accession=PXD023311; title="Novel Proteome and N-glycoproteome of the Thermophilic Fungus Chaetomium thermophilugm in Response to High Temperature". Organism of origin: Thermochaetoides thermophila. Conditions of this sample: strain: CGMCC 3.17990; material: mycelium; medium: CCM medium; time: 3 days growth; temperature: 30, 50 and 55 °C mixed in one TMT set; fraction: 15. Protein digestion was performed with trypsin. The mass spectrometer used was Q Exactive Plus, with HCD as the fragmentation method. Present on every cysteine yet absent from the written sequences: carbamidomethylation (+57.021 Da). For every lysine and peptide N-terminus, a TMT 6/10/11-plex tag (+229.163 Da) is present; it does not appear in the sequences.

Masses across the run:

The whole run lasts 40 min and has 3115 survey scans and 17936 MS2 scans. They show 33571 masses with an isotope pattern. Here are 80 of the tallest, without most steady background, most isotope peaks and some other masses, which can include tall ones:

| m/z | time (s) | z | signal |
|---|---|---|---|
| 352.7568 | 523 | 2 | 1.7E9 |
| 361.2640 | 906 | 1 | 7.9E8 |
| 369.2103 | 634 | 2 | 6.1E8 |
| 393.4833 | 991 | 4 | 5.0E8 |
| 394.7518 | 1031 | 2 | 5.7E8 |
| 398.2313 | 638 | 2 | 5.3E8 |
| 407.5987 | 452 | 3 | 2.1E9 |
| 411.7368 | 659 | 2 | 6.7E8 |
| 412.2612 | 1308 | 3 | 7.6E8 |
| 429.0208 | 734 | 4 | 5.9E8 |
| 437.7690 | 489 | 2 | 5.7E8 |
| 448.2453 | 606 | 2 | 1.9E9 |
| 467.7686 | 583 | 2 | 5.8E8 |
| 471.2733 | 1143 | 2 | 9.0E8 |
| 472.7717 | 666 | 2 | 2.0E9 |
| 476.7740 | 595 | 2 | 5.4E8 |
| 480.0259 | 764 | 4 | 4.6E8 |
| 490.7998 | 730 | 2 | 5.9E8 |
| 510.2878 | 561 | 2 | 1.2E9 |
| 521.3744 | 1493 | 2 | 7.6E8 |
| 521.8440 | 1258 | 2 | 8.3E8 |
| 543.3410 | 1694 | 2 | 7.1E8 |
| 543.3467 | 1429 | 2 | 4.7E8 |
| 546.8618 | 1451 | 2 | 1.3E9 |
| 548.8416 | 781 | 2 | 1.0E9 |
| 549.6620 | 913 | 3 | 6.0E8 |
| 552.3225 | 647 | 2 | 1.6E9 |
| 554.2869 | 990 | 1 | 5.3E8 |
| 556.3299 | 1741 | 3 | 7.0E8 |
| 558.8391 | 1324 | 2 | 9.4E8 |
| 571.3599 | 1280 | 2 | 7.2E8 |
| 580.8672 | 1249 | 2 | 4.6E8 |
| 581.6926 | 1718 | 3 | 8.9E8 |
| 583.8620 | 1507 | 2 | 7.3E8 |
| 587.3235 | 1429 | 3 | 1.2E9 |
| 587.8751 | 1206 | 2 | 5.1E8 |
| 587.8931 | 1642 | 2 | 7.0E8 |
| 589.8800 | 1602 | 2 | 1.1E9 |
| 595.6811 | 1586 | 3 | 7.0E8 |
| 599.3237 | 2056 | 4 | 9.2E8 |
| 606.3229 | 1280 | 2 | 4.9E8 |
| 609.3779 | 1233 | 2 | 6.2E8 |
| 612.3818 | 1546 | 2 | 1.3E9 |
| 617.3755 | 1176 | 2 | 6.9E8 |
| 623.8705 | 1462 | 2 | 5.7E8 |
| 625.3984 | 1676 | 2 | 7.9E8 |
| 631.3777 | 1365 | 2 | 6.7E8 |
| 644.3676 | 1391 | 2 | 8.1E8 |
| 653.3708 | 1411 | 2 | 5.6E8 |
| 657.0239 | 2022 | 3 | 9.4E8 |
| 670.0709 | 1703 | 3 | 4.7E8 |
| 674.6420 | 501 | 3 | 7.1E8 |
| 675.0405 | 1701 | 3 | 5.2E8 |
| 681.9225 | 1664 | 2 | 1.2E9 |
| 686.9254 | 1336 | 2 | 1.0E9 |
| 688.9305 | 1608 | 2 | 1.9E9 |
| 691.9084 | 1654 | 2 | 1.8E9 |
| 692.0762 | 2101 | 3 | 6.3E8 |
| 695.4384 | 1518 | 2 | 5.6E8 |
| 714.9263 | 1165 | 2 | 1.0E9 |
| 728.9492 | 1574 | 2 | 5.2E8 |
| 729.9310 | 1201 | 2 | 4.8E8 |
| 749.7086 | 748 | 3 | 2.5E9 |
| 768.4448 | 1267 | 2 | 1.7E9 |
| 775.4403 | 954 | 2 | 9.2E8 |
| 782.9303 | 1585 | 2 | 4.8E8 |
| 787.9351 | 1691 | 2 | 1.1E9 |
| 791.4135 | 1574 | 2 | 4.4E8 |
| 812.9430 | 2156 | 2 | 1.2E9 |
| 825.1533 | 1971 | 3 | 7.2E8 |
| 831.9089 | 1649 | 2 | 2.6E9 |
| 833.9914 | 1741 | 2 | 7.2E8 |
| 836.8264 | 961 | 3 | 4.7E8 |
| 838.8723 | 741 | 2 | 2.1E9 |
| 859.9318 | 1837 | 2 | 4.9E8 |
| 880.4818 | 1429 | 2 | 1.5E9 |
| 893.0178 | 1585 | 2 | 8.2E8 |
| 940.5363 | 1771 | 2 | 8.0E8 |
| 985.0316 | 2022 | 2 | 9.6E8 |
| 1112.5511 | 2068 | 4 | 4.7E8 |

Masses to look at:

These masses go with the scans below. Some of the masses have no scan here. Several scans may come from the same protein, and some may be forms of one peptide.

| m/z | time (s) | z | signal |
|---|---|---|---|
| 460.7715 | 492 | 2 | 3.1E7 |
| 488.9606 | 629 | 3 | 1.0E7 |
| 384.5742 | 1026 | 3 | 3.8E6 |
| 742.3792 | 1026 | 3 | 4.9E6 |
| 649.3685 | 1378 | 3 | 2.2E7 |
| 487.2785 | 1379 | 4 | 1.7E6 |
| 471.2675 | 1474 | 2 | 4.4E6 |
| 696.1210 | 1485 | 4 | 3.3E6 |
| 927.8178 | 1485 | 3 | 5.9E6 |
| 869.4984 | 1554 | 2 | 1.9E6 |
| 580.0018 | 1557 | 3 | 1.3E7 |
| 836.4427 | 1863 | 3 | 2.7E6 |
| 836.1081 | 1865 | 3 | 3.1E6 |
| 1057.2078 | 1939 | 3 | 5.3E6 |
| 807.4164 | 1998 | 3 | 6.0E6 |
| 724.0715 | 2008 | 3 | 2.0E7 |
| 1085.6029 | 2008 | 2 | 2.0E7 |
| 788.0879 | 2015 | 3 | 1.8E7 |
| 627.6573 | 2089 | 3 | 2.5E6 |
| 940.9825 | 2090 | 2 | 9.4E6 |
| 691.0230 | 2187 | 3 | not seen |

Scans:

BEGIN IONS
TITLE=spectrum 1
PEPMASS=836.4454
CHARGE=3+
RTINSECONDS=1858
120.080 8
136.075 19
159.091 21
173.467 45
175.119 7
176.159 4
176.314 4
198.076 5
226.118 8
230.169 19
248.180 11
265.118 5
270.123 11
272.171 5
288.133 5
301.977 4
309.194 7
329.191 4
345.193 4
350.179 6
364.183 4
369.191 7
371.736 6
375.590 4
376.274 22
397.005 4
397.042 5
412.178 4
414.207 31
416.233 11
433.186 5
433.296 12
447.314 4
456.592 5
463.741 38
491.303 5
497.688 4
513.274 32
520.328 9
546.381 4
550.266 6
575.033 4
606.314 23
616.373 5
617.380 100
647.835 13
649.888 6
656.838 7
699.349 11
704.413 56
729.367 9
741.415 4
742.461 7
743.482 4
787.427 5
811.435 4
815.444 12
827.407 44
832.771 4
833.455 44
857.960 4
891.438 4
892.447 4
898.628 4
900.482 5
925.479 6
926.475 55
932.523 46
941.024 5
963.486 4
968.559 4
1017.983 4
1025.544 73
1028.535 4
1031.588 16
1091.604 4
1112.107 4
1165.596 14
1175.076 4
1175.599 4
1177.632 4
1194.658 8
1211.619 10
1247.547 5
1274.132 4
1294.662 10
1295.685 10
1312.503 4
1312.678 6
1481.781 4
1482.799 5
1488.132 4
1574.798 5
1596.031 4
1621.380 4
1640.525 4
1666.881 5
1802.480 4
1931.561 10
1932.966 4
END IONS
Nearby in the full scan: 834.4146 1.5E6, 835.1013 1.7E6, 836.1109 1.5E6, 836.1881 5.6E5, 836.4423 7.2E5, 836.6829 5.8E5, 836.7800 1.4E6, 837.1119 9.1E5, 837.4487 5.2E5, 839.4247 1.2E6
Likeliest peptide: DAPGEQVVWTYVVESPSGK picked at isotope +1, probability 99%
Source protein: Glycylpeptide N-tetradecanoyltransferase (CTHT_0018070, G0S2Q3, Chaetomium thermophilum)
Peak identities: 376.274 = y1 | 433.296 = y2 | 520.328 = y3 | 617.380 = y4 | 309.194 = y4++ | 704.413 = y5 | 833.455 = y6 | 932.523 = y7 | 1031.588 = y8 | 1194.658 = y9 | 1481.781 = y11 | 345.193 = b1 | 416.233 = b2 | 699.349 = b5 | 827.407 = b6 | 926.475 = b7 | 1025.544 = b8 | 1211.619 = b9 | 1312.678 = b10 | 1574.798 = b12 | 815.444 = y6-H2O | 1177.632 = y9-NH3 | 1294.662 = b10-H2O | 226.118 = int. APG | 265.118 = int. TY | 270.123 = int. WT-H2O | 288.133 = int. WT | 364.183 = int. TYV | 412.178 = int. PGEQ | 550.266 = int. VWTY | 136.075 = Y immonium | 159.091 = W immonium | 230.169 = intact tag

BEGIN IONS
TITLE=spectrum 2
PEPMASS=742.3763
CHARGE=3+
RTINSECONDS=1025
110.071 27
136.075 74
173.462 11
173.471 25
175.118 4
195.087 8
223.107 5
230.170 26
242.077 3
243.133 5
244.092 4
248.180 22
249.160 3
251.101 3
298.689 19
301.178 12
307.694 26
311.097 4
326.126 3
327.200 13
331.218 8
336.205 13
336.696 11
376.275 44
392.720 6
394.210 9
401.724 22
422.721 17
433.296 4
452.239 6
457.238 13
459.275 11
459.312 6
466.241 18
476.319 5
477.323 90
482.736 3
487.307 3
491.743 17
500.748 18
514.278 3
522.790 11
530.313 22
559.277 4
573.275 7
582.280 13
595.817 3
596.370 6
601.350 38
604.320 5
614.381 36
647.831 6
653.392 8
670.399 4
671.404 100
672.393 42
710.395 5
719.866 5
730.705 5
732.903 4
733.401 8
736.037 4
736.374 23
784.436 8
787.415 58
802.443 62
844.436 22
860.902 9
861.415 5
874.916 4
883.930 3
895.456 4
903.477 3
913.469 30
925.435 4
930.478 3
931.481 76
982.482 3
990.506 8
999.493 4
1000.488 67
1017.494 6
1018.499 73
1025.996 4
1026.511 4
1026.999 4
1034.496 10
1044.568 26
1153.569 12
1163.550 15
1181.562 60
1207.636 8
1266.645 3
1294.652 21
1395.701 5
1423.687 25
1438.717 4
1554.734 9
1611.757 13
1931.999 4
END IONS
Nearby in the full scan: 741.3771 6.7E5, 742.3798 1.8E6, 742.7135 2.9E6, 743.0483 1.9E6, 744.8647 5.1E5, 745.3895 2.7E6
Likeliest peptide: TQAAADGSSYLEMGHTK, probability 99%
Source protein: Uncharacterized protein (CTHT_0055610, G0SC21, Chaetomium thermophilum)
Peak identities: 376.275 = y1 | 477.323 = y2 | 614.381 = y3 | 307.694 = y3++ | 671.404 = y4 | 336.205 = y4++ | 802.443 = y5 | 401.724 = y5++ | 466.241 = y6++ | 1044.568 = y7 | 522.790 = y7++ | 1207.636 = y8 | 604.320 = y8++ | 647.831 = y9++ | 1438.717 = y11 | 719.866 = y11++ | 883.930 = y15++ | 331.218 = b1 | 459.275 = b2 | 530.313 = b3 | 601.350 = b4 | 672.393 = b5 | 787.415 = b6 | 844.436 = b7 | 1018.499 = b9 | 1181.562 = b10 | 1294.652 = b11 | 1423.687 = b12 | 1554.734 = b13 | 1611.757 = b14 | 874.916 = b15++ | 925.435 = b16++ | 459.312 = y2-H2O | 596.370 = y3-H2O | 298.689 = y3-H2O++ | 653.392 = y4-H2O | 327.200 = y4-H2O++ | 784.436 = y5-H2O | 392.720 = y5-H2O++ | 457.238 = y6-H2O++ | 514.278 = y7-NH3++ | 1000.488 = b9-H2O | 1163.550 = b10-H2O | 990.506 = a9 | 1153.569 = a10 | 1266.645 = a11 | 1395.701 = a12 | 736.374 = prec-H2O+++ | 195.087 = int. GH | 223.107 = int. SY-CO | 243.133 = int. LE | 244.092 = int. ADG | 251.101 = int. SY | 326.126 = int. MGH | 110.071 = H immonium | 136.075 = Y immonium | 230.170 = intact tag

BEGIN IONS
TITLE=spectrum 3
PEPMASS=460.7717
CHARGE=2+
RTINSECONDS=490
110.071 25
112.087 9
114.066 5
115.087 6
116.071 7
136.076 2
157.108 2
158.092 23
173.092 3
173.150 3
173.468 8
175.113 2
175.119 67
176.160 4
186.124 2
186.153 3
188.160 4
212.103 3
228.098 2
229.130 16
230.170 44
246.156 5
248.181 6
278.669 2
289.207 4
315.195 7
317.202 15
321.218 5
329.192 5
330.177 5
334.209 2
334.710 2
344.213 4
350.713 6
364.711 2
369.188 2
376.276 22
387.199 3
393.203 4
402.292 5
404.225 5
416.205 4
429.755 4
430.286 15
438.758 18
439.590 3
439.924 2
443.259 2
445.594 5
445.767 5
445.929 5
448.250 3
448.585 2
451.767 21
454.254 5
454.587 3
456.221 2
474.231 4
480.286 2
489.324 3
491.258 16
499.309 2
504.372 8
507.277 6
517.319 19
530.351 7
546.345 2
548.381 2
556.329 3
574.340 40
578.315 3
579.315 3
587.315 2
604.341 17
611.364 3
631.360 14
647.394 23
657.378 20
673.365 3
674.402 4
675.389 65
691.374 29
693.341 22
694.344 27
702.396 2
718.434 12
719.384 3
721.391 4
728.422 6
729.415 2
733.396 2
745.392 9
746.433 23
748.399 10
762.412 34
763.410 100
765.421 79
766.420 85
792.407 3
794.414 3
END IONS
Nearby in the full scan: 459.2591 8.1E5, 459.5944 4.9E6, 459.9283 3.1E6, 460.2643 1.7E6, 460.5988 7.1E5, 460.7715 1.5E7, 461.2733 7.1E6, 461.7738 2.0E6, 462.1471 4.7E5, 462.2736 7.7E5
Likeliest peptide: SLSGTAR, probability 99%
Source protein: non-specific serine/threonine protein kinase (CTHT_0045140, G0S9A6, Chaetomium thermophilum)
Peak identities: 175.119 = y1 | 246.156 = y2 | 404.225 = y4 | 491.258 = y5 | 604.341 = y6 | 317.202 = b1 | 430.286 = b2 | 517.319 = b3 | 574.340 = b4 | 675.389 = b5 | 157.108 = y1-H2O | 158.092 = y1-NH3 | 229.130 = y2-NH3 | 329.192 = y3-H2O | 330.177 = y3-NH3 | 387.199 = y4-NH3 | 474.231 = y5-NH3 | 587.315 = y6-NH3 | 499.309 = b3-H2O | 556.329 = b4-H2O | 657.378 = b5-H2O | 289.207 = a1 | 402.292 = a2 | 489.324 = a3 | 546.345 = a4 | 647.394 = a5 | 451.767 = prec-H2O++ | 112.087 = R-NH3 immonium | 230.170 = intact tag

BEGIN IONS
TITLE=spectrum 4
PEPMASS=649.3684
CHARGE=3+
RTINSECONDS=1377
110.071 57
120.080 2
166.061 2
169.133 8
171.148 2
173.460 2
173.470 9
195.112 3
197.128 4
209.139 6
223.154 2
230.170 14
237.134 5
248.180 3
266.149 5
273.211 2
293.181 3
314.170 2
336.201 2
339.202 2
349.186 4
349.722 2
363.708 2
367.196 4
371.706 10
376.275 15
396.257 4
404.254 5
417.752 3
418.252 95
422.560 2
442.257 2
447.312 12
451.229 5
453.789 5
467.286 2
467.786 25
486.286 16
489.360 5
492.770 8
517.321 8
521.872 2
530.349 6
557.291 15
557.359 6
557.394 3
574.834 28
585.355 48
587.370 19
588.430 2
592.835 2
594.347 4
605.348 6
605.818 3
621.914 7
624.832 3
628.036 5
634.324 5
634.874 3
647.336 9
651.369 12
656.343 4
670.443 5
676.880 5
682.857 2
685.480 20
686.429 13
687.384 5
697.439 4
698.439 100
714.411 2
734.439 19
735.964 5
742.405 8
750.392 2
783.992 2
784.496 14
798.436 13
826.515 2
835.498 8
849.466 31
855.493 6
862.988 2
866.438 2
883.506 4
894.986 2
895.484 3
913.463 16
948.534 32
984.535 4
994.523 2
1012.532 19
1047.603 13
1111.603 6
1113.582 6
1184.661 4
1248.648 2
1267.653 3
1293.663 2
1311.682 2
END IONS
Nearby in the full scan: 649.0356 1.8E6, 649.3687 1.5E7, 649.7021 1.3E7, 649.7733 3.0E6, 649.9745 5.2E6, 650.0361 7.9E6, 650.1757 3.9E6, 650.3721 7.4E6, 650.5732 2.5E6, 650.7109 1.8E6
Likeliest peptide: AANVIHVVDFGM[Oxidation]AK, probability 99%
Source protein: non-specific serine/threonine protein kinase (CTHT_0045140, G0S9A6, Chaetomium thermophilum)
Peak identities: 376.275 = y1 | 447.312 = y2 | 594.347 = y3 | 651.369 = y4 | 798.436 = y5 | 913.463 = y6 | 1012.532 = y7 | 1111.603 = y8 | 1248.648 = y9 | 624.832 = y9++ | 486.286 = b3 | 585.355 = b4 | 698.439 = b5 | 835.498 = b6 | 418.252 = b6++ | 467.786 = b7++ | 517.321 = b8++ | 574.834 = b9++ | 676.880 = b11++ | 750.392 = b12++ | 530.349 = y3-CH4SO | 587.370 = y4-CH4SO | 734.439 = y5-CH4SO | 849.466 = y6-CH4SO | 948.534 = y7-CH4SO | 994.523 = y7-H2O | 1047.603 = y8-CH4SO | 1184.661 = y9-CH4SO | 592.835 = y9-CH4SO++ | 273.211 = a1 | 557.359 = a4 | 670.443 = a5 | 628.036 = prec-CH4SO+++ | 209.139 = int. HV-CO | 237.134 = int. HV | 314.170 = int. VVD | 336.201 = int. HVV | 451.229 = int. HVVD | 110.071 = H immonium | 120.080 = F immonium | 230.170 = intact tag
Likely interfering peptide: FVEHIEEPTPPATPVEEAKPVLK, charge 5, m/z 649.77; its peaks: 489.360 = y2 | 588.430 = y3 | 605.348 = b3 | 685.480 = y4 | 742.405 = b4 | 855.493 = b5 | 984.535 = b6 | 1113.582 = b7 | 1311.682 = b9

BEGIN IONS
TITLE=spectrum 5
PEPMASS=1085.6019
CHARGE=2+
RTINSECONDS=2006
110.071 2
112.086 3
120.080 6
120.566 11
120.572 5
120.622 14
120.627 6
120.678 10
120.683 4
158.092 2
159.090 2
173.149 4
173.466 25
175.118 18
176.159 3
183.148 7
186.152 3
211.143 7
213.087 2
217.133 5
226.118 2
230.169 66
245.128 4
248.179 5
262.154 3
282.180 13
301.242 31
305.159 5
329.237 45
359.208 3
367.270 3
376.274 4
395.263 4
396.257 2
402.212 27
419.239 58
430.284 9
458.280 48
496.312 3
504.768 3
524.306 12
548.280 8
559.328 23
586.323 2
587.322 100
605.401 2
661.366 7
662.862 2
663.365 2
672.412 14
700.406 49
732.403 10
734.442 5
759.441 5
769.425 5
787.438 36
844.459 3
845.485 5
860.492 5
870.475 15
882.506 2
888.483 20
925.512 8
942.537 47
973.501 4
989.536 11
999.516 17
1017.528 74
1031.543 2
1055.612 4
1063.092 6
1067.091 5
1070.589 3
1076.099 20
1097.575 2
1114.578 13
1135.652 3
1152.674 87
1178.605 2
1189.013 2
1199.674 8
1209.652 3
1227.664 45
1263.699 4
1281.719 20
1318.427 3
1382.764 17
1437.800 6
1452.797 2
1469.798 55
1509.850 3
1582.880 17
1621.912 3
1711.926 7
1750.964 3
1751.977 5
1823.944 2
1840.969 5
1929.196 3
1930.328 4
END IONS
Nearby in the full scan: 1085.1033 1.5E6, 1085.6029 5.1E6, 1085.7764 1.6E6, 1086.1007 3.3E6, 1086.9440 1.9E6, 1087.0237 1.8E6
Likeliest peptide: VEEISTEPIPLALEPFR picked at isotope +1, probability 99%
Source protein: Glycylpeptide N-tetradecanoyltransferase (CTHT_0018070, G0S2Q3, Chaetomium thermophilum)
Peak identities: 175.118 = y1 | 419.239 = y3 | 548.280 = y4 | 661.366 = y5 | 732.403 = y6 | 845.485 = y7 | 942.537 = y8 | 1055.612 = y9 | 1152.674 = y10 | 1281.719 = y11 | 1382.764 = y12 | 1469.798 = y13 | 1582.880 = y14 | 1711.926 = y15 | 1840.969 = y16 | 329.237 = b1 | 458.280 = b2 | 587.322 = b3 | 700.406 = b4 | 787.438 = b5 | 888.483 = b6 | 1017.528 = b7 | 1114.578 = b8 | 1227.664 = b9 | 1437.800 = b11 | 1621.912 = b13 | 1750.964 = b14 | 158.092 = y1-NH3 | 305.159 = y2-NH3 | 402.212 = y3-NH3 | 925.512 = y8-NH3 | 1135.652 = y10-NH3 | 1263.699 = y11-H2O | 1823.944 = y16-NH3 | 769.425 = b5-H2O | 870.475 = b6-H2O | 999.516 = b7-H2O | 1209.652 = b9-H2O | 301.242 = a1 | 430.284 = a2 | 559.328 = a3 | 672.412 = a4 | 759.441 = a5 | 860.492 = a6 | 989.536 = a7 | 1199.674 = a9 | 1076.099 = prec-H2O++ | 183.148 = int. PI-CO | 211.143 = int. PI | 217.133 = int. PF-CO | 245.128 = int. PF | 282.180 = int. PLA | 395.263 = int. IPLA | 524.306 = int. PLALE | 605.401 = int. PIPLAL | 112.086 = R-NH3 immonium | 120.080 = F immonium | 230.169 = intact tag | 1751.977 = b14 iso1

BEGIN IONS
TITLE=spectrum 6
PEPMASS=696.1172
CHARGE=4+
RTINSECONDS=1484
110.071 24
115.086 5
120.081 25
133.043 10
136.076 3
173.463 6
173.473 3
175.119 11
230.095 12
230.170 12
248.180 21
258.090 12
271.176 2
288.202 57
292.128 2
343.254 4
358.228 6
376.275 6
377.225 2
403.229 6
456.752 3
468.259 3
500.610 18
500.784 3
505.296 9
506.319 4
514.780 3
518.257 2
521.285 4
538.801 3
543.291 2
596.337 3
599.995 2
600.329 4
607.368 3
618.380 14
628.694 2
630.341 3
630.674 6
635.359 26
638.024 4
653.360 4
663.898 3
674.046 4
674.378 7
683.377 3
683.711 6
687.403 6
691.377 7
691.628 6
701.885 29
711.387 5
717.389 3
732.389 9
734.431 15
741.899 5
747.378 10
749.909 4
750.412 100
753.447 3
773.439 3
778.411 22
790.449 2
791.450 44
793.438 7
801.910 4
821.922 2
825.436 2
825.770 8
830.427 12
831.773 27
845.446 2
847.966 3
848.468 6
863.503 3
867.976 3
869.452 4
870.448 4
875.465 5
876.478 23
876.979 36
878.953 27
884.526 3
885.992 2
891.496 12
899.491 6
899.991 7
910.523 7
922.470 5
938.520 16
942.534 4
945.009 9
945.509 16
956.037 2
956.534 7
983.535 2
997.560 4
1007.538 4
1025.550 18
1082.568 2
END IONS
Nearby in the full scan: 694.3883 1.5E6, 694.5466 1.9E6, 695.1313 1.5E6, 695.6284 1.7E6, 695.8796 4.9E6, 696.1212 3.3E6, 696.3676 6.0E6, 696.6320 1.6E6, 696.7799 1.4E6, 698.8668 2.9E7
Likeliest peptide: LYEVGFSPCPPNSKPEFQAR, probability 99%
Source protein: Glycylpeptide N-tetradecanoyltransferase (CTHT_0018070, G0S2Q3, Chaetomium thermophilum)
Peak identities: 175.119 = y1 | 521.285 = y4 | 747.378 = y6 | 596.337 = y8++ | 653.360 = y9++ | 701.885 = y10++ | 468.259 = y10+++ | 750.412 = y11++ | 500.610 = y11+++ | 830.427 = y12++ | 878.953 = y13++ | 922.470 = y14++ | 343.254 = b1 | 506.319 = b2 | 635.359 = b3 | 734.431 = b4 | 791.450 = b5 | 938.520 = b6 | 1025.550 = b7 | 741.899 = y11-NH3++ | 870.448 = y13-NH3++ | 773.439 = b5-H2O | 1007.538 = b7-H2O | 607.368 = a3 | 910.523 = a6 | 997.560 = a7 | 230.095 = int. PC-CO | 258.090 = int. PC | 292.128 = int. GFS | 753.447 = int. PPNSK | 120.081 = F immonium | 133.043 = C(cam) immonium | 136.076 = Y immonium | 230.170 = intact tag

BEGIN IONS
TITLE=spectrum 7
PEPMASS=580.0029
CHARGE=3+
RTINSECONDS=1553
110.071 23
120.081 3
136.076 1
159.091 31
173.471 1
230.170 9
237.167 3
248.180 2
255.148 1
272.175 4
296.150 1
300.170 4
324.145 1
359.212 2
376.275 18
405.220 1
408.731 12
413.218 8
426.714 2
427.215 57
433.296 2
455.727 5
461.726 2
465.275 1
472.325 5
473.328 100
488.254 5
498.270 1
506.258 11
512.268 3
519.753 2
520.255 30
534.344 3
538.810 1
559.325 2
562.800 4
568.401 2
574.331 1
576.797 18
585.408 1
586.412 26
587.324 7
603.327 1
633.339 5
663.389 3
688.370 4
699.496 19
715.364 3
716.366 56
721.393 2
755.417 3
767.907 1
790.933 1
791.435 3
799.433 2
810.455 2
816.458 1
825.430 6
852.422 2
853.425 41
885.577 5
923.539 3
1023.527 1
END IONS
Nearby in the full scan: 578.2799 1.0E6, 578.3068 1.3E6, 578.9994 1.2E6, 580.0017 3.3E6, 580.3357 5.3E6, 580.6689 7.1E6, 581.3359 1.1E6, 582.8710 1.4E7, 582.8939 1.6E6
Likeliest peptide: EEVEHWLLPK, probability 99%
Source protein: Glycylpeptide N-tetradecanoyltransferase (CTHT_0018070, G0S2Q3, Chaetomium thermophilum)
Peak identities: 376.275 = y1 | 473.328 = y2 | 237.167 = y2++ | 586.412 = y3 | 699.496 = y4 | 885.577 = y5 | 359.212 = b1 | 488.254 = b2 | 587.324 = b3 | 716.366 = b4 | 853.425 = b5 | 427.215 = b5++ | 520.255 = b6++ | 576.797 = b7++ | 633.339 = b8++ | 568.401 = y3-H2O | 559.325 = a3 | 688.370 = a4 | 825.430 = a5 | 574.331 = prec-NH3+++ | 272.175 = int. WL-CO | 296.150 = int. HW-CO | 300.170 = int. WL | 324.145 = int. HW | 110.071 = H immonium | 159.091 = W immonium | 230.170 = intact tag

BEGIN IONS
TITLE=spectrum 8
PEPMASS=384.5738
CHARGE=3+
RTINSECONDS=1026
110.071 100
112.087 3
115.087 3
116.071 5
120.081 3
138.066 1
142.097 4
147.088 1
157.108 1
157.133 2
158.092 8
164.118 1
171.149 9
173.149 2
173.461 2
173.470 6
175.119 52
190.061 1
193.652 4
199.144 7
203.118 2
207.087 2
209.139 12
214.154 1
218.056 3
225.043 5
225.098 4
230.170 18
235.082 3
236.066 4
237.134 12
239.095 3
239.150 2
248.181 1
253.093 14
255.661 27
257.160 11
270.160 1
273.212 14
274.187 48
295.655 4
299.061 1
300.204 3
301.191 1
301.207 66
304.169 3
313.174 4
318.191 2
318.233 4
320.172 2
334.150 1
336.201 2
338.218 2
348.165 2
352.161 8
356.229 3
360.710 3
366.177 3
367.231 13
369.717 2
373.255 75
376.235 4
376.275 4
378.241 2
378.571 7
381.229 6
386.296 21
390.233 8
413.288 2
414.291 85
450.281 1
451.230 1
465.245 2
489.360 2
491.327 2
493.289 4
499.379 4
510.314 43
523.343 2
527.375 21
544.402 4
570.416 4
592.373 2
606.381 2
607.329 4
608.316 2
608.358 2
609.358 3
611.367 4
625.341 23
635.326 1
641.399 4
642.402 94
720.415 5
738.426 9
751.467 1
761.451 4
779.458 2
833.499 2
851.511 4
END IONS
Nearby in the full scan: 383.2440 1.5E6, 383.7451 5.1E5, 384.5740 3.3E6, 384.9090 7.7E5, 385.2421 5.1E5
Likeliest peptide: AILDHVVR, probability 99%
Source protein: Uncharacterized protein (CTHT_0055610, G0SC21, Chaetomium thermophilum)
Peak identities: 175.119 = y1 | 274.187 = y2 | 373.255 = y3 | 510.314 = y4 | 255.661 = y4++ | 625.341 = y5 | 313.174 = y5++ | 738.426 = y6 | 369.717 = y6++ | 851.511 = y7 | 301.207 = b1 | 414.291 = b2 | 527.375 = b3 | 642.402 = b4 | 779.458 = b5 | 390.233 = b5++ | 157.108 = y1-H2O | 158.092 = y1-NH3 | 257.160 = y2-NH3 | 356.229 = y3-NH3 | 493.289 = y4-NH3 | 607.329 = y5-H2O | 608.316 = y5-NH3 | 304.169 = y5-H2O++ | 720.415 = y6-H2O | 360.710 = y6-H2O++ | 833.499 = y7-H2O | 761.451 = b5-H2O | 381.229 = b5-H2O++ | 273.212 = a1 | 386.296 = a2 | 499.379 = a3 | 751.467 = a5 | 378.571 = prec-H2O+++ | 171.149 = int. VV-CO | 199.144 = int. VV | 209.139 = int. HV-CO | 225.098 = int. DH-CO | 237.134 = int. HV | 253.093 = int. DH | 336.201 = int. HVV | 352.161 = int. DHV | 366.177 = int. LDH | 451.230 = int. DHVV | 465.245 = int. LDHV | 110.071 = H immonium | 112.087 = R-NH3 immonium | 230.170 = intact tag

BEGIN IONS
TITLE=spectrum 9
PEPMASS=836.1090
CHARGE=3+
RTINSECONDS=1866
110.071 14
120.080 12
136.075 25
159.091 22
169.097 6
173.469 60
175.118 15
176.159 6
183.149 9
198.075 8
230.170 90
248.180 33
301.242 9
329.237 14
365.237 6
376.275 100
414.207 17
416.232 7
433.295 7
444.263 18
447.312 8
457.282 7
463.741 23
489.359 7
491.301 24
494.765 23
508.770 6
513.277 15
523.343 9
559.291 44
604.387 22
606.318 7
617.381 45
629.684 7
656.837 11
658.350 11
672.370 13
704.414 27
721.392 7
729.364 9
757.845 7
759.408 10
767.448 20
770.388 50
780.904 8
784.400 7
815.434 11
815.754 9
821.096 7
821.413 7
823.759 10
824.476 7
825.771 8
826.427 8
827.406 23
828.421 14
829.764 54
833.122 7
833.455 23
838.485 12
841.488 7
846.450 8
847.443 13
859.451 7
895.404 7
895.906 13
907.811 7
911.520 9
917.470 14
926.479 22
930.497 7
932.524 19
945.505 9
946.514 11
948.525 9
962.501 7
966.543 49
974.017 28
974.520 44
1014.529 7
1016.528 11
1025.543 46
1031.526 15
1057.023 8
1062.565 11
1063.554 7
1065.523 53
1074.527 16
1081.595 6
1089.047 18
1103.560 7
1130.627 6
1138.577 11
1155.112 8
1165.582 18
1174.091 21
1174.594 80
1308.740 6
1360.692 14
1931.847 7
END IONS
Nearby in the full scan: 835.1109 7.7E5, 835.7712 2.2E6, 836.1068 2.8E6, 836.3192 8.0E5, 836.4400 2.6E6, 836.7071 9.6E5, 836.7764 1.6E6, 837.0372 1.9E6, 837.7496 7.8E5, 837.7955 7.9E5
Likeliest peptide: DAPGEQVVWTYVVESPSGK, probability 99%
Source protein: Glycylpeptide N-tetradecanoyltransferase (CTHT_0018070, G0S2Q3, Chaetomium thermophilum)
Peak identities: 376.275 = y1 | 433.295 = y2 | 617.381 = y4 | 704.414 = y5 | 833.455 = y6 | 932.524 = y7 | 416.232 = b2 | 827.406 = b6 | 926.479 = b7 | 1025.543 = b8 | 136.075 = Y immonium | 159.091 = W immonium | 230.170 = intact tag

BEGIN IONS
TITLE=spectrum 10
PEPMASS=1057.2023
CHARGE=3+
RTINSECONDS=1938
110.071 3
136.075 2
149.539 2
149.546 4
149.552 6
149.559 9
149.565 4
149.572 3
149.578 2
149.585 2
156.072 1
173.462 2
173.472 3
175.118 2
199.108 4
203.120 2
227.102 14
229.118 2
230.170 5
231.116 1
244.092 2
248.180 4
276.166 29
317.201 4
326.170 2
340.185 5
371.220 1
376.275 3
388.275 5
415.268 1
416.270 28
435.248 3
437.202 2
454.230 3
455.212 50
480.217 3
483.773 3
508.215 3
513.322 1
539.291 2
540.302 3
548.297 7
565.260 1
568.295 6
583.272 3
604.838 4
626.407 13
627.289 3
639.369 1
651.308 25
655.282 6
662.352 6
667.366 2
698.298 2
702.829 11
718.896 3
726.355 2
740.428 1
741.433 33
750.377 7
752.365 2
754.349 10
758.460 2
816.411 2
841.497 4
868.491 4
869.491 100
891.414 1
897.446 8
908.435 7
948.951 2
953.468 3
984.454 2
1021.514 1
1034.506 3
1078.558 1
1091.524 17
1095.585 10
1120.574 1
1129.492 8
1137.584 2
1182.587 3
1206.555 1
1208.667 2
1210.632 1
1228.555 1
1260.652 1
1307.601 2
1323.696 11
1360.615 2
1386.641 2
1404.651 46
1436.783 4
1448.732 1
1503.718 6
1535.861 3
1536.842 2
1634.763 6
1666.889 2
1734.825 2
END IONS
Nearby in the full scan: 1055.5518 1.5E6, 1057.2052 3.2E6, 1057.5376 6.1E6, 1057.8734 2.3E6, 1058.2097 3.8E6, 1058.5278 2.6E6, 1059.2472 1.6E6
Likeliest peptide: SVPLDQPELDLVMVPTDGHFVPYDTR, probability 99%
Source protein: Pru domain-containing protein (CTHT_0057900, G0SCN9, Chaetomium thermophilum)
Peak identities: 175.118 = y1 | 276.166 = y2 | 651.308 = y5 | 750.377 = y6 | 897.446 = y7 | 1034.506 = y8 | 1091.524 = y9 | 1206.555 = y10 | 1307.601 = y11 | 1404.651 = y12 | 702.829 = y12++ | 1503.718 = y13 | 752.365 = y13++ | 1634.763 = y14 | 317.201 = b1 | 416.270 = b2 | 513.322 = b3 | 626.407 = b4 | 741.433 = b5 | 869.491 = b6 | 1095.585 = b8 | 1208.667 = b9 | 1323.696 = b10 | 1436.783 = b11 | 1535.861 = b12 | 1666.889 = b13 | 1386.641 = y12-H2O | 1078.558 = b8-NH3 | 388.275 = a2 | 841.497 = a6 | 199.108 = int. PT | 203.120 = int. VM-CO | 227.102 = int. PE | 229.118 = int. LD | 231.116 = int. VM | 244.092 = int. DQ | 326.170 = int. PLD | 340.185 = int. PEL | 454.230 = int. PLDQ | 455.212 = int. PELD | 508.215 = int. PTDGH | 568.295 = int. PELDL | 655.282 = int. PTDGHF | 667.366 = int. PELDLV | 110.071 = H immonium | 136.075 = Y immonium | 230.170 = intact tag

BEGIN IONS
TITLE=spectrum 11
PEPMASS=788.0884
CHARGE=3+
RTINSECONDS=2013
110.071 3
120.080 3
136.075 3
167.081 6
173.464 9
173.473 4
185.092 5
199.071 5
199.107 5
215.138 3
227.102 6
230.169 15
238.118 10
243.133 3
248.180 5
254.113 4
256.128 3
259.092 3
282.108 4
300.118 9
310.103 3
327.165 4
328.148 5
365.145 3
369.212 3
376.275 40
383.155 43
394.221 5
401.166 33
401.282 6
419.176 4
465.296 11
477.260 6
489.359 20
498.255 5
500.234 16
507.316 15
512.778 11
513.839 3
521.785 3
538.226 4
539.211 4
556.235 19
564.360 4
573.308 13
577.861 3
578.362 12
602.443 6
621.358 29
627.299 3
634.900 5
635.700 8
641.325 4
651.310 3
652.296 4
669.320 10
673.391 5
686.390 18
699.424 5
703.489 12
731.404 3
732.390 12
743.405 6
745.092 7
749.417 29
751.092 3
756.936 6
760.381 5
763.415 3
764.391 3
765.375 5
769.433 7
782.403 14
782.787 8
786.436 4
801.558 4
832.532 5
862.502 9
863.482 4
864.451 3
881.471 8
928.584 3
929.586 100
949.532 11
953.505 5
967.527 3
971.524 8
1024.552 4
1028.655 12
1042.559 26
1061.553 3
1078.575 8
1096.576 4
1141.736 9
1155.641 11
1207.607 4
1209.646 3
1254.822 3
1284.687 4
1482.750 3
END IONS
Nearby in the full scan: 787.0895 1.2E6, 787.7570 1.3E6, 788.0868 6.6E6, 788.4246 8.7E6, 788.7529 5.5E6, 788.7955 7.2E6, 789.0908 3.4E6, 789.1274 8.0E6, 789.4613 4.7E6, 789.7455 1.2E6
Likeliest peptide: DLDITPSALEESIQNMK, probability 99%
Source protein: Ubiquitin thioesterase OTU (CTHT_0048930, G0SB53, Chaetomium thermophilum)
Peak identities: 376.275 = y1 | 507.316 = y2 | 621.358 = y3 | 749.417 = y4 | 862.502 = y5 | 949.532 = y6 | 1078.575 = y7 | 1207.607 = y8 | 573.308 = b3 | 686.390 = b4 | 971.524 = b7 | 1042.559 = b8 | 1155.641 = b9 | 1284.687 = b10 | 731.404 = y4-H2O | 732.390 = y4-NH3 | 1061.553 = y7-NH3 | 769.433 = b5-H2O | 953.505 = b7-H2O | 1024.552 = b8-H2O | 1482.750 = b12-H2O | 238.118 = int. PSA-H2O | 256.128 = int. PSA | 369.212 = int. PSAL | 498.255 = int. PSALE | 627.299 = int. PSALEE | 230.169 = intact tag

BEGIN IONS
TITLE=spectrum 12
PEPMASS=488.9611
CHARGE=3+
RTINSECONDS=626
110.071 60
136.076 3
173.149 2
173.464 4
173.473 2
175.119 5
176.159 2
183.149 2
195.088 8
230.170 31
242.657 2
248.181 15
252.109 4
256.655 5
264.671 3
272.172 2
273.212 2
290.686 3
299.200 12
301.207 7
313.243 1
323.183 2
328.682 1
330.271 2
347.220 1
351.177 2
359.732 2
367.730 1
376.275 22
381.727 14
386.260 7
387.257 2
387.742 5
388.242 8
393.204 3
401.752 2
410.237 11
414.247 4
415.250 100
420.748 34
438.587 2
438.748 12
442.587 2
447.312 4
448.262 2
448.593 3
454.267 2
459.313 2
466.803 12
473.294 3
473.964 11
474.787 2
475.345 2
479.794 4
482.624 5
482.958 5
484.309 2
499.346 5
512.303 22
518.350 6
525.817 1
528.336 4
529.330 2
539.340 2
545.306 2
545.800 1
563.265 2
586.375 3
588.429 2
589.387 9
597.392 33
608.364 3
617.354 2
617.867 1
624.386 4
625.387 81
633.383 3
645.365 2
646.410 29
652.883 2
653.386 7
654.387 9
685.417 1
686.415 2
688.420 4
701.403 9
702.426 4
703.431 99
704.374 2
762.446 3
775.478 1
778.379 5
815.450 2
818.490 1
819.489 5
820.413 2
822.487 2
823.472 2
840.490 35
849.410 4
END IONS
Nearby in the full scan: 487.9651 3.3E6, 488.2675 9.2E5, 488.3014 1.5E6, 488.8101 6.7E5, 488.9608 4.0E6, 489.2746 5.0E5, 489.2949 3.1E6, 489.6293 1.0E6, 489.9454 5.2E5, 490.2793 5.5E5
Likeliest peptide: ANPIHGGVNK, probability 99%
Source protein: Glycylpeptide N-tetradecanoyltransferase (CTHT_0018070, G0S2Q3, Chaetomium thermophilum)
Peak identities: 376.275 = y1 | 589.387 = y3 | 646.410 = y4 | 703.431 = y5 | 840.490 = y6 | 420.748 = y6++ | 525.817 = y8++ | 301.207 = b1 | 415.250 = b2 | 512.303 = b3 | 625.387 = b4 | 762.446 = b5 | 381.727 = b5++ | 410.237 = b6++ | 438.748 = b7++ | 545.306 = b9++ | 473.294 = y2-NH3 | 608.364 = b4-NH3 | 273.212 = a1 | 387.257 = a2 | 484.309 = a3 | 597.392 = a4 | 482.958 = prec-H2O+++ | 195.088 = int. HG | 252.109 = int. HGG | 351.177 = int. HGGV | 110.071 = H immonium | 230.170 = intact tag

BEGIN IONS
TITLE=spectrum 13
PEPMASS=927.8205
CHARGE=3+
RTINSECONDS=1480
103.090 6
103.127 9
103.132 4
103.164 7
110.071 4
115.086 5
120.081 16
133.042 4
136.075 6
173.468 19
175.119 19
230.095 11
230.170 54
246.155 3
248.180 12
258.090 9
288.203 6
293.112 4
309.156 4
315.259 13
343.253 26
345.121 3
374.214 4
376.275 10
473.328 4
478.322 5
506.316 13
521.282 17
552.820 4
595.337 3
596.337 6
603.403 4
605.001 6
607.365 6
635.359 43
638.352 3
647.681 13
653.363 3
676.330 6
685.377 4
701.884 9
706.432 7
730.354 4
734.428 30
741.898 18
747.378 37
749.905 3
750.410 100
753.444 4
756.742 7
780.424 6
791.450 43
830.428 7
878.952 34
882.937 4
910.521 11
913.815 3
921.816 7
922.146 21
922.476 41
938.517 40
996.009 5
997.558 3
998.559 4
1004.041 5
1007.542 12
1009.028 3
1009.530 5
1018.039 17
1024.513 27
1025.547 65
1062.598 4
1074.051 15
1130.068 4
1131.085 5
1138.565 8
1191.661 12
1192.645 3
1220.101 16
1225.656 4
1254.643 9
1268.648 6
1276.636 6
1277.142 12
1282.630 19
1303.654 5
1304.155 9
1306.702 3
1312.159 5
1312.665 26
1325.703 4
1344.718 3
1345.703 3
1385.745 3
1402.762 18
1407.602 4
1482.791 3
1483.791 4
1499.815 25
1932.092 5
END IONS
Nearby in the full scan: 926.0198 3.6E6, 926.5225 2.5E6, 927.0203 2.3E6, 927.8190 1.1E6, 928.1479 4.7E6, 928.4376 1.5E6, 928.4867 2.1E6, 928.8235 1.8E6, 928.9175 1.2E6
Same neutral mass as scan 6, in a different charge state and at about the same time. Recurring here: that scan's y6, y8++, y9++, y10++, y11++, y12++, y13++ and y14++.
Likeliest peptide: LYEVGFSPCPPNSKPEFQAR, probability 99%
Source protein: Glycylpeptide N-tetradecanoyltransferase (CTHT_0018070, G0S2Q3, Chaetomium thermophilum)
Peak identities: 175.119 = y1 | 246.155 = y2 | 374.214 = y3 | 521.282 = y4 | 747.378 = y6 | 552.820 = y7++ | 1191.661 = y8 | 596.337 = y8++ | 653.363 = y9++ | 1402.762 = y10 | 701.884 = y10++ | 1499.815 = y11 | 750.410 = y11++ | 830.428 = y12++ | 878.952 = y13++ | 922.476 = y14++ | 996.009 = y15++ | 1024.513 = y16++ | 1074.051 = y17++ | 1138.565 = y18++ | 1220.101 = y19++ | 343.253 = b1 | 506.316 = b2 | 635.359 = b3 | 734.428 = b4 | 791.450 = b5 | 938.517 = b6 | 1025.547 = b7 | 1282.630 = b9 | 1018.039 = b14++ | 1131.085 = b16++ | 1268.648 = b18++ | 730.354 = y6-NH3 | 1385.745 = y10-NH3 | 1482.791 = y11-NH3 | 741.898 = y11-NH3++ | 1007.542 = b7-H2O | 1009.028 = b14-H2O++ | 1009.530 = b14-NH3++ | 315.259 = a1 | 478.322 = a2 | 607.365 = a3 | 706.432 = a4 | 910.521 = a6 | 997.558 = a7 | 1254.643 = a9 | 921.816 = prec-H2O+++ | 922.146 = prec-NH3+++ | 230.095 = int. PC-CO | 258.090 = int. PC | 293.112 = int. YE | 309.156 = int. PPN | 345.121 = int. SPC | 753.444 = int. PPNSK | 120.081 = F immonium | 133.042 = C(cam) immonium | 136.075 = Y immonium | 230.170 = intact tag | 998.559 = a7 iso1 | 1483.791 = y11-NH3 iso1

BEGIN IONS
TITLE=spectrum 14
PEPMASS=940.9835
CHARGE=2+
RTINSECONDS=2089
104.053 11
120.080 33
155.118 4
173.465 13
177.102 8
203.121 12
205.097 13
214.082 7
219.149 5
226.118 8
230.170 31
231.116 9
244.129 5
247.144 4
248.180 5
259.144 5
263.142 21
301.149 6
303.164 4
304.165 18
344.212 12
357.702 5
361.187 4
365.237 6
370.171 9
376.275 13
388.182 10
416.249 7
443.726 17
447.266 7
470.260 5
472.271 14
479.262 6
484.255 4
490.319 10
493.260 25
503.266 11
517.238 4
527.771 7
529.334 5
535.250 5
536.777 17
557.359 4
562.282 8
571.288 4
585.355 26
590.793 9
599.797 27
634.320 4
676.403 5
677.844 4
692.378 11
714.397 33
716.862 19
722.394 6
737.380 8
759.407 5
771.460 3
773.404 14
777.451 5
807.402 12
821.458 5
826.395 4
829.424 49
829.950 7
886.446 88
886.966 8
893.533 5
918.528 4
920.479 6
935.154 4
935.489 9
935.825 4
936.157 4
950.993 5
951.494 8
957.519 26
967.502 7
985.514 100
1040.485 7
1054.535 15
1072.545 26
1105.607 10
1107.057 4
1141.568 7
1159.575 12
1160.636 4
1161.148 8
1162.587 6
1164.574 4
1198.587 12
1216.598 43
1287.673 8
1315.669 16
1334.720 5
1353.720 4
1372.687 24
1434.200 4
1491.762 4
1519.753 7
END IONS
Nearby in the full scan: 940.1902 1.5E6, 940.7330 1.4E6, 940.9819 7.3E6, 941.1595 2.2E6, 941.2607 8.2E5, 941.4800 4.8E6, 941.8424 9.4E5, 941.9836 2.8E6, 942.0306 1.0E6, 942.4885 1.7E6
Likeliest peptide: NQLEDGVSSGVGFVML, probability 99%
Source protein: Glycylpeptide N-tetradecanoyltransferase (CTHT_0018070, G0S2Q3, Chaetomium thermophilum)
Peak identities: 263.142 = y2 | 722.394 = y7 | 344.212 = b1 | 472.271 = b2 | 585.355 = b3 | 714.397 = b4 | 829.424 = b5 | 886.446 = b6 | 985.514 = b7 | 1072.545 = b8 | 1159.575 = b9 | 1216.598 = b10 | 1315.669 = b11 | 1372.687 = b12 | 1519.753 = b13 | 967.502 = b7-H2O | 1054.535 = b8-H2O | 1141.568 = b9-H2O | 1198.587 = b10-H2O | 557.359 = a3 | 957.519 = a7 | 1287.673 = a11 | 1491.762 = a13 | 177.102 = int. GF-CO | 203.121 = int. VM-CO | 205.097 = int. GF | 219.149 = int. FV-CO | 226.118 = int. GVS-H2O | 231.116 = int. VM | 244.129 = int. GVS | 247.144 = int. FV | 301.149 = int. SGVG | 304.165 = int. VGF | 361.187 = int. GVGF | 104.053 = M immonium | 120.080 = F immonium | 230.170 = intact tag

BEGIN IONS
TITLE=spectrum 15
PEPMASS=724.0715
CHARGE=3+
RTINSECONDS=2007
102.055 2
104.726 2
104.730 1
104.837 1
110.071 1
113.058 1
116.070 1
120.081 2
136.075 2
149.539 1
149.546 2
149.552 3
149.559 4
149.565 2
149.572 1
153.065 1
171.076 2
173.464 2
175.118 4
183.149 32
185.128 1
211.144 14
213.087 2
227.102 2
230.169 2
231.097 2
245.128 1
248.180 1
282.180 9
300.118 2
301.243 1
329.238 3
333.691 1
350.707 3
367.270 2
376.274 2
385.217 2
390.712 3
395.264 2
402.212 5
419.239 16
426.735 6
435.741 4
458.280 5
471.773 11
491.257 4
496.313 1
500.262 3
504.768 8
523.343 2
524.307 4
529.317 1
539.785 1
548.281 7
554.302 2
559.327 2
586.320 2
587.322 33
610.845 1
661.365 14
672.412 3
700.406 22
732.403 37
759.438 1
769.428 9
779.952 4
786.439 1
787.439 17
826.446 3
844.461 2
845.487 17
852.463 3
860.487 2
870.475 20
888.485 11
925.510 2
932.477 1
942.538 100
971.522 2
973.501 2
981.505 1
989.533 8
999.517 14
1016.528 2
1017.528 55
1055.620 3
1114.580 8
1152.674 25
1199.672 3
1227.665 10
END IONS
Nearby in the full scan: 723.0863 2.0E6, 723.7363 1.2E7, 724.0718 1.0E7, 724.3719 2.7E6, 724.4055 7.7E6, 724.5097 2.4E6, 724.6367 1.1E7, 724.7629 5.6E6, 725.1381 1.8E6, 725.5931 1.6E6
Likeliest peptide: VEEISTEPIPLALEPFR picked at isotope +1, probability 99%
Source protein: Glycylpeptide N-tetradecanoyltransferase (CTHT_0018070, G0S2Q3, Chaetomium thermophilum)
Peak identities: 175.118 = y1 | 419.239 = y3 | 548.281 = y4 | 661.365 = y5 | 732.403 = y6 | 845.487 = y7 | 942.538 = y8 | 471.773 = y8++ | 1055.620 = y9 | 1152.674 = y10 | 329.238 = b1 | 458.280 = b2 | 587.322 = b3 | 700.406 = b4 | 787.439 = b5 | 888.485 = b6 | 1017.528 = b7 | 1114.580 = b8 | 1227.665 = b9 | 402.212 = y3-NH3 | 925.510 = y8-NH3 | 769.428 = b5-H2O | 870.475 = b6-H2O | 999.517 = b7-H2O | 301.243 = a1 | 559.327 = a3 | 672.412 = a4 | 759.438 = a5 | 860.487 = a6 | 989.533 = a7 | 1199.672 = a9 | 183.149 = int. PI-CO | 185.128 = int. LA | 211.144 = int. PI | 213.087 = int. TE-H2O | 227.102 = int. EP | 231.097 = int. TE | 245.128 = int. PF | 282.180 = int. PLA | 395.264 = int. IPLA | 524.307 = int. PLALE | 102.055 = E immonium | 120.081 = F immonium | 230.169 = intact tag

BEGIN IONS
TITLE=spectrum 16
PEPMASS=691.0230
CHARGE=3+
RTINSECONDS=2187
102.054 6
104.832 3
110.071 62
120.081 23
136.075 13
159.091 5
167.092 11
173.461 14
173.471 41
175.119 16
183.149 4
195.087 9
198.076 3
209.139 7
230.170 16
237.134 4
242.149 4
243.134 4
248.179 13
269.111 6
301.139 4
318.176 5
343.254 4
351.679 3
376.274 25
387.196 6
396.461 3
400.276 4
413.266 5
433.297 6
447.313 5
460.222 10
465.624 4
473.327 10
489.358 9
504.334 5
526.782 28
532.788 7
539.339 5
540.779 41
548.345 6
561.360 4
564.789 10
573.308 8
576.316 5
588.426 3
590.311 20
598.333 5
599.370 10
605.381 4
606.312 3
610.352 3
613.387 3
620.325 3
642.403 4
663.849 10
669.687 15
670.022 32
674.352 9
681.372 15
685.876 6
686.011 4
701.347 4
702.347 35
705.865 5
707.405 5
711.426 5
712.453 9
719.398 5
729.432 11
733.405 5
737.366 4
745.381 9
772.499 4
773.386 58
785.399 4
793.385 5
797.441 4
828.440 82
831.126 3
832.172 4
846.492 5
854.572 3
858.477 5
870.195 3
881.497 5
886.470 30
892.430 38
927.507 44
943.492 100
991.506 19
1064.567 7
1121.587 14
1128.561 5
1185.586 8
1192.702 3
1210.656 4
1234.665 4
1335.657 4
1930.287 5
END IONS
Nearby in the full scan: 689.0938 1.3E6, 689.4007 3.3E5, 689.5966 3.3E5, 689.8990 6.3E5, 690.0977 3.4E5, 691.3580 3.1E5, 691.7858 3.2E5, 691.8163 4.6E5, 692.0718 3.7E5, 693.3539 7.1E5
Likeliest peptide: DDLEALGHVFM[Oxidation]YFLR, probability 99%
Source protein: non-specific serine/threonine protein kinase (CTHT_0045140, G0S9A6, Chaetomium thermophilum)
Peak identities: 175.119 = y1 | 598.333 = y4 | 892.430 = y6 | 991.506 = y7 | 1128.561 = y8 | 564.789 = y8++ | 1185.586 = y9 | 460.222 = b2 | 573.308 = b3 | 702.347 = b4 | 773.386 = b5 | 886.470 = b6 | 943.492 = b7 | 540.779 = b8++ | 590.311 = b9++ | 663.849 = b10++ | 737.366 = b11++ | 681.372 = y5-CH4SO | 828.440 = y6-CH4SO | 927.507 = y7-CH4SO | 1064.567 = y8-CH4SO | 532.788 = y8-CH4SO++ | 1121.587 = y9-CH4SO | 1234.665 = y10-CH4SO | 674.352 = a4 | 858.477 = a6 | 669.687 = prec-CH4SO+++ | 167.092 = int. GH-CO | 195.087 = int. GH | 209.139 = int. HV-CO | 237.134 = int. HV | 242.149 = int. ALG | 243.134 = int. LE | 102.054 = E immonium | 110.071 = H immonium | 120.081 = F immonium | 136.075 = Y immonium | 230.170 = intact tag | 670.022 = prec-CH4SO+++ iso1

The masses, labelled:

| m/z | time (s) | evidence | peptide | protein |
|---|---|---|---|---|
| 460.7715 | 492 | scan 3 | SLSGTAR | non-specific serine/threonine protein kinase (G0S9A6) |
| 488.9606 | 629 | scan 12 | ANPIHGGVNK | Glycylpeptide N-tetradecanoyltransferase (G0S2Q3) |
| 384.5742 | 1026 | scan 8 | AILDHVVR | Uncharacterized protein (G0SC21) |
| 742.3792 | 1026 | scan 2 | TQAAADGSSYLEMGHTK | Uncharacterized protein (G0SC21) |
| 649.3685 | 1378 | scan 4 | AANVIHVVDFGM[Oxidation]AK | non-specific serine/threonine protein kinase (G0S9A6) |
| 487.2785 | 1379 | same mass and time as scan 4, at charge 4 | AANVIHVVDFGM[Oxidation]AK | non-specific serine/threonine protein kinase (G0S9A6) |
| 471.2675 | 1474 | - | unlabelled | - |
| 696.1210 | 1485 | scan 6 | LYEVGFSPCPPNSKPEFQAR | Glycylpeptide N-tetradecanoyltransferase (G0S2Q3) |
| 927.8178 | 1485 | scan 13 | LYEVGFSPCPPNSKPEFQAR | Glycylpeptide N-tetradecanoyltransferase (G0S2Q3) |
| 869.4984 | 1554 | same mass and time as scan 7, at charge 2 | EEVEHWLLPK | Glycylpeptide N-tetradecanoyltransferase (G0S2Q3) |
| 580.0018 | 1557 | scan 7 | EEVEHWLLPK | Glycylpeptide N-tetradecanoyltransferase (G0S2Q3) |
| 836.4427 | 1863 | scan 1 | DAPGEQVVWTYVVESPSGK picked at isotope +1 | Glycylpeptide N-tetradecanoyltransferase (G0S2Q3) |
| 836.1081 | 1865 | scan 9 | DAPGEQVVWTYVVESPSGK | Glycylpeptide N-tetradecanoyltransferase (G0S2Q3) |
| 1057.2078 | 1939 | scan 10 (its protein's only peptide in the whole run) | SVPLDQPELDLVMVPTDGHFVPYDTR | Pru domain-containing protein (G0SCN9) (rests on one peptide) |
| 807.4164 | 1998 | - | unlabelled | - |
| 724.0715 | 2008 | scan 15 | VEEISTEPIPLALEPFR picked at isotope +1 | Glycylpeptide N-tetradecanoyltransferase (G0S2Q3) |
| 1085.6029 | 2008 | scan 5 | VEEISTEPIPLALEPFR picked at isotope +1 | Glycylpeptide N-tetradecanoyltransferase (G0S2Q3) |
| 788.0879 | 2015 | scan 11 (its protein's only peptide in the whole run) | DLDITPSALEESIQNMK | Ubiquitin thioesterase OTU (G0SB53) (rests on one peptide) |
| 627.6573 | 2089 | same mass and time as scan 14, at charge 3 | NQLEDGVSSGVGFVML | Glycylpeptide N-tetradecanoyltransferase (G0S2Q3) |
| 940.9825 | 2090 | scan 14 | NQLEDGVSSGVGFVML | Glycylpeptide N-tetradecanoyltransferase (G0S2Q3) |
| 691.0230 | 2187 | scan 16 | DDLEALGHVFM[Oxidation]YFLR | non-specific serine/threonine protein kinase (G0S9A6) |

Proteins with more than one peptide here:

- Scans 1, 5, 6, 7, 9, 12, 13, 14 and 15: 6 peptides of Glycylpeptide N-tetradecanoyltransferase (CTHT_0018070, G0S2Q3, Chaetomium thermophilum). These scans cover residues 195-211, 358-377, 421-430, 432-450, 552-561 and 563-578 of its 578 residues.
- Scans 2 and 8: 2 peptides of Uncharacterized protein (CTHT_0055610, G0SC21, Chaetomium thermophilum). These scans cover residues 32-48 and 253-260 of its 284 residues.
- Scans 3, 4 and 16: 3 peptides of non-specific serine/threonine protein kinase (CTHT_0045140, G0S9A6, Chaetomium thermophilum). These scans cover residues 133-146, 164-170 and 186-200 of its 444 residues.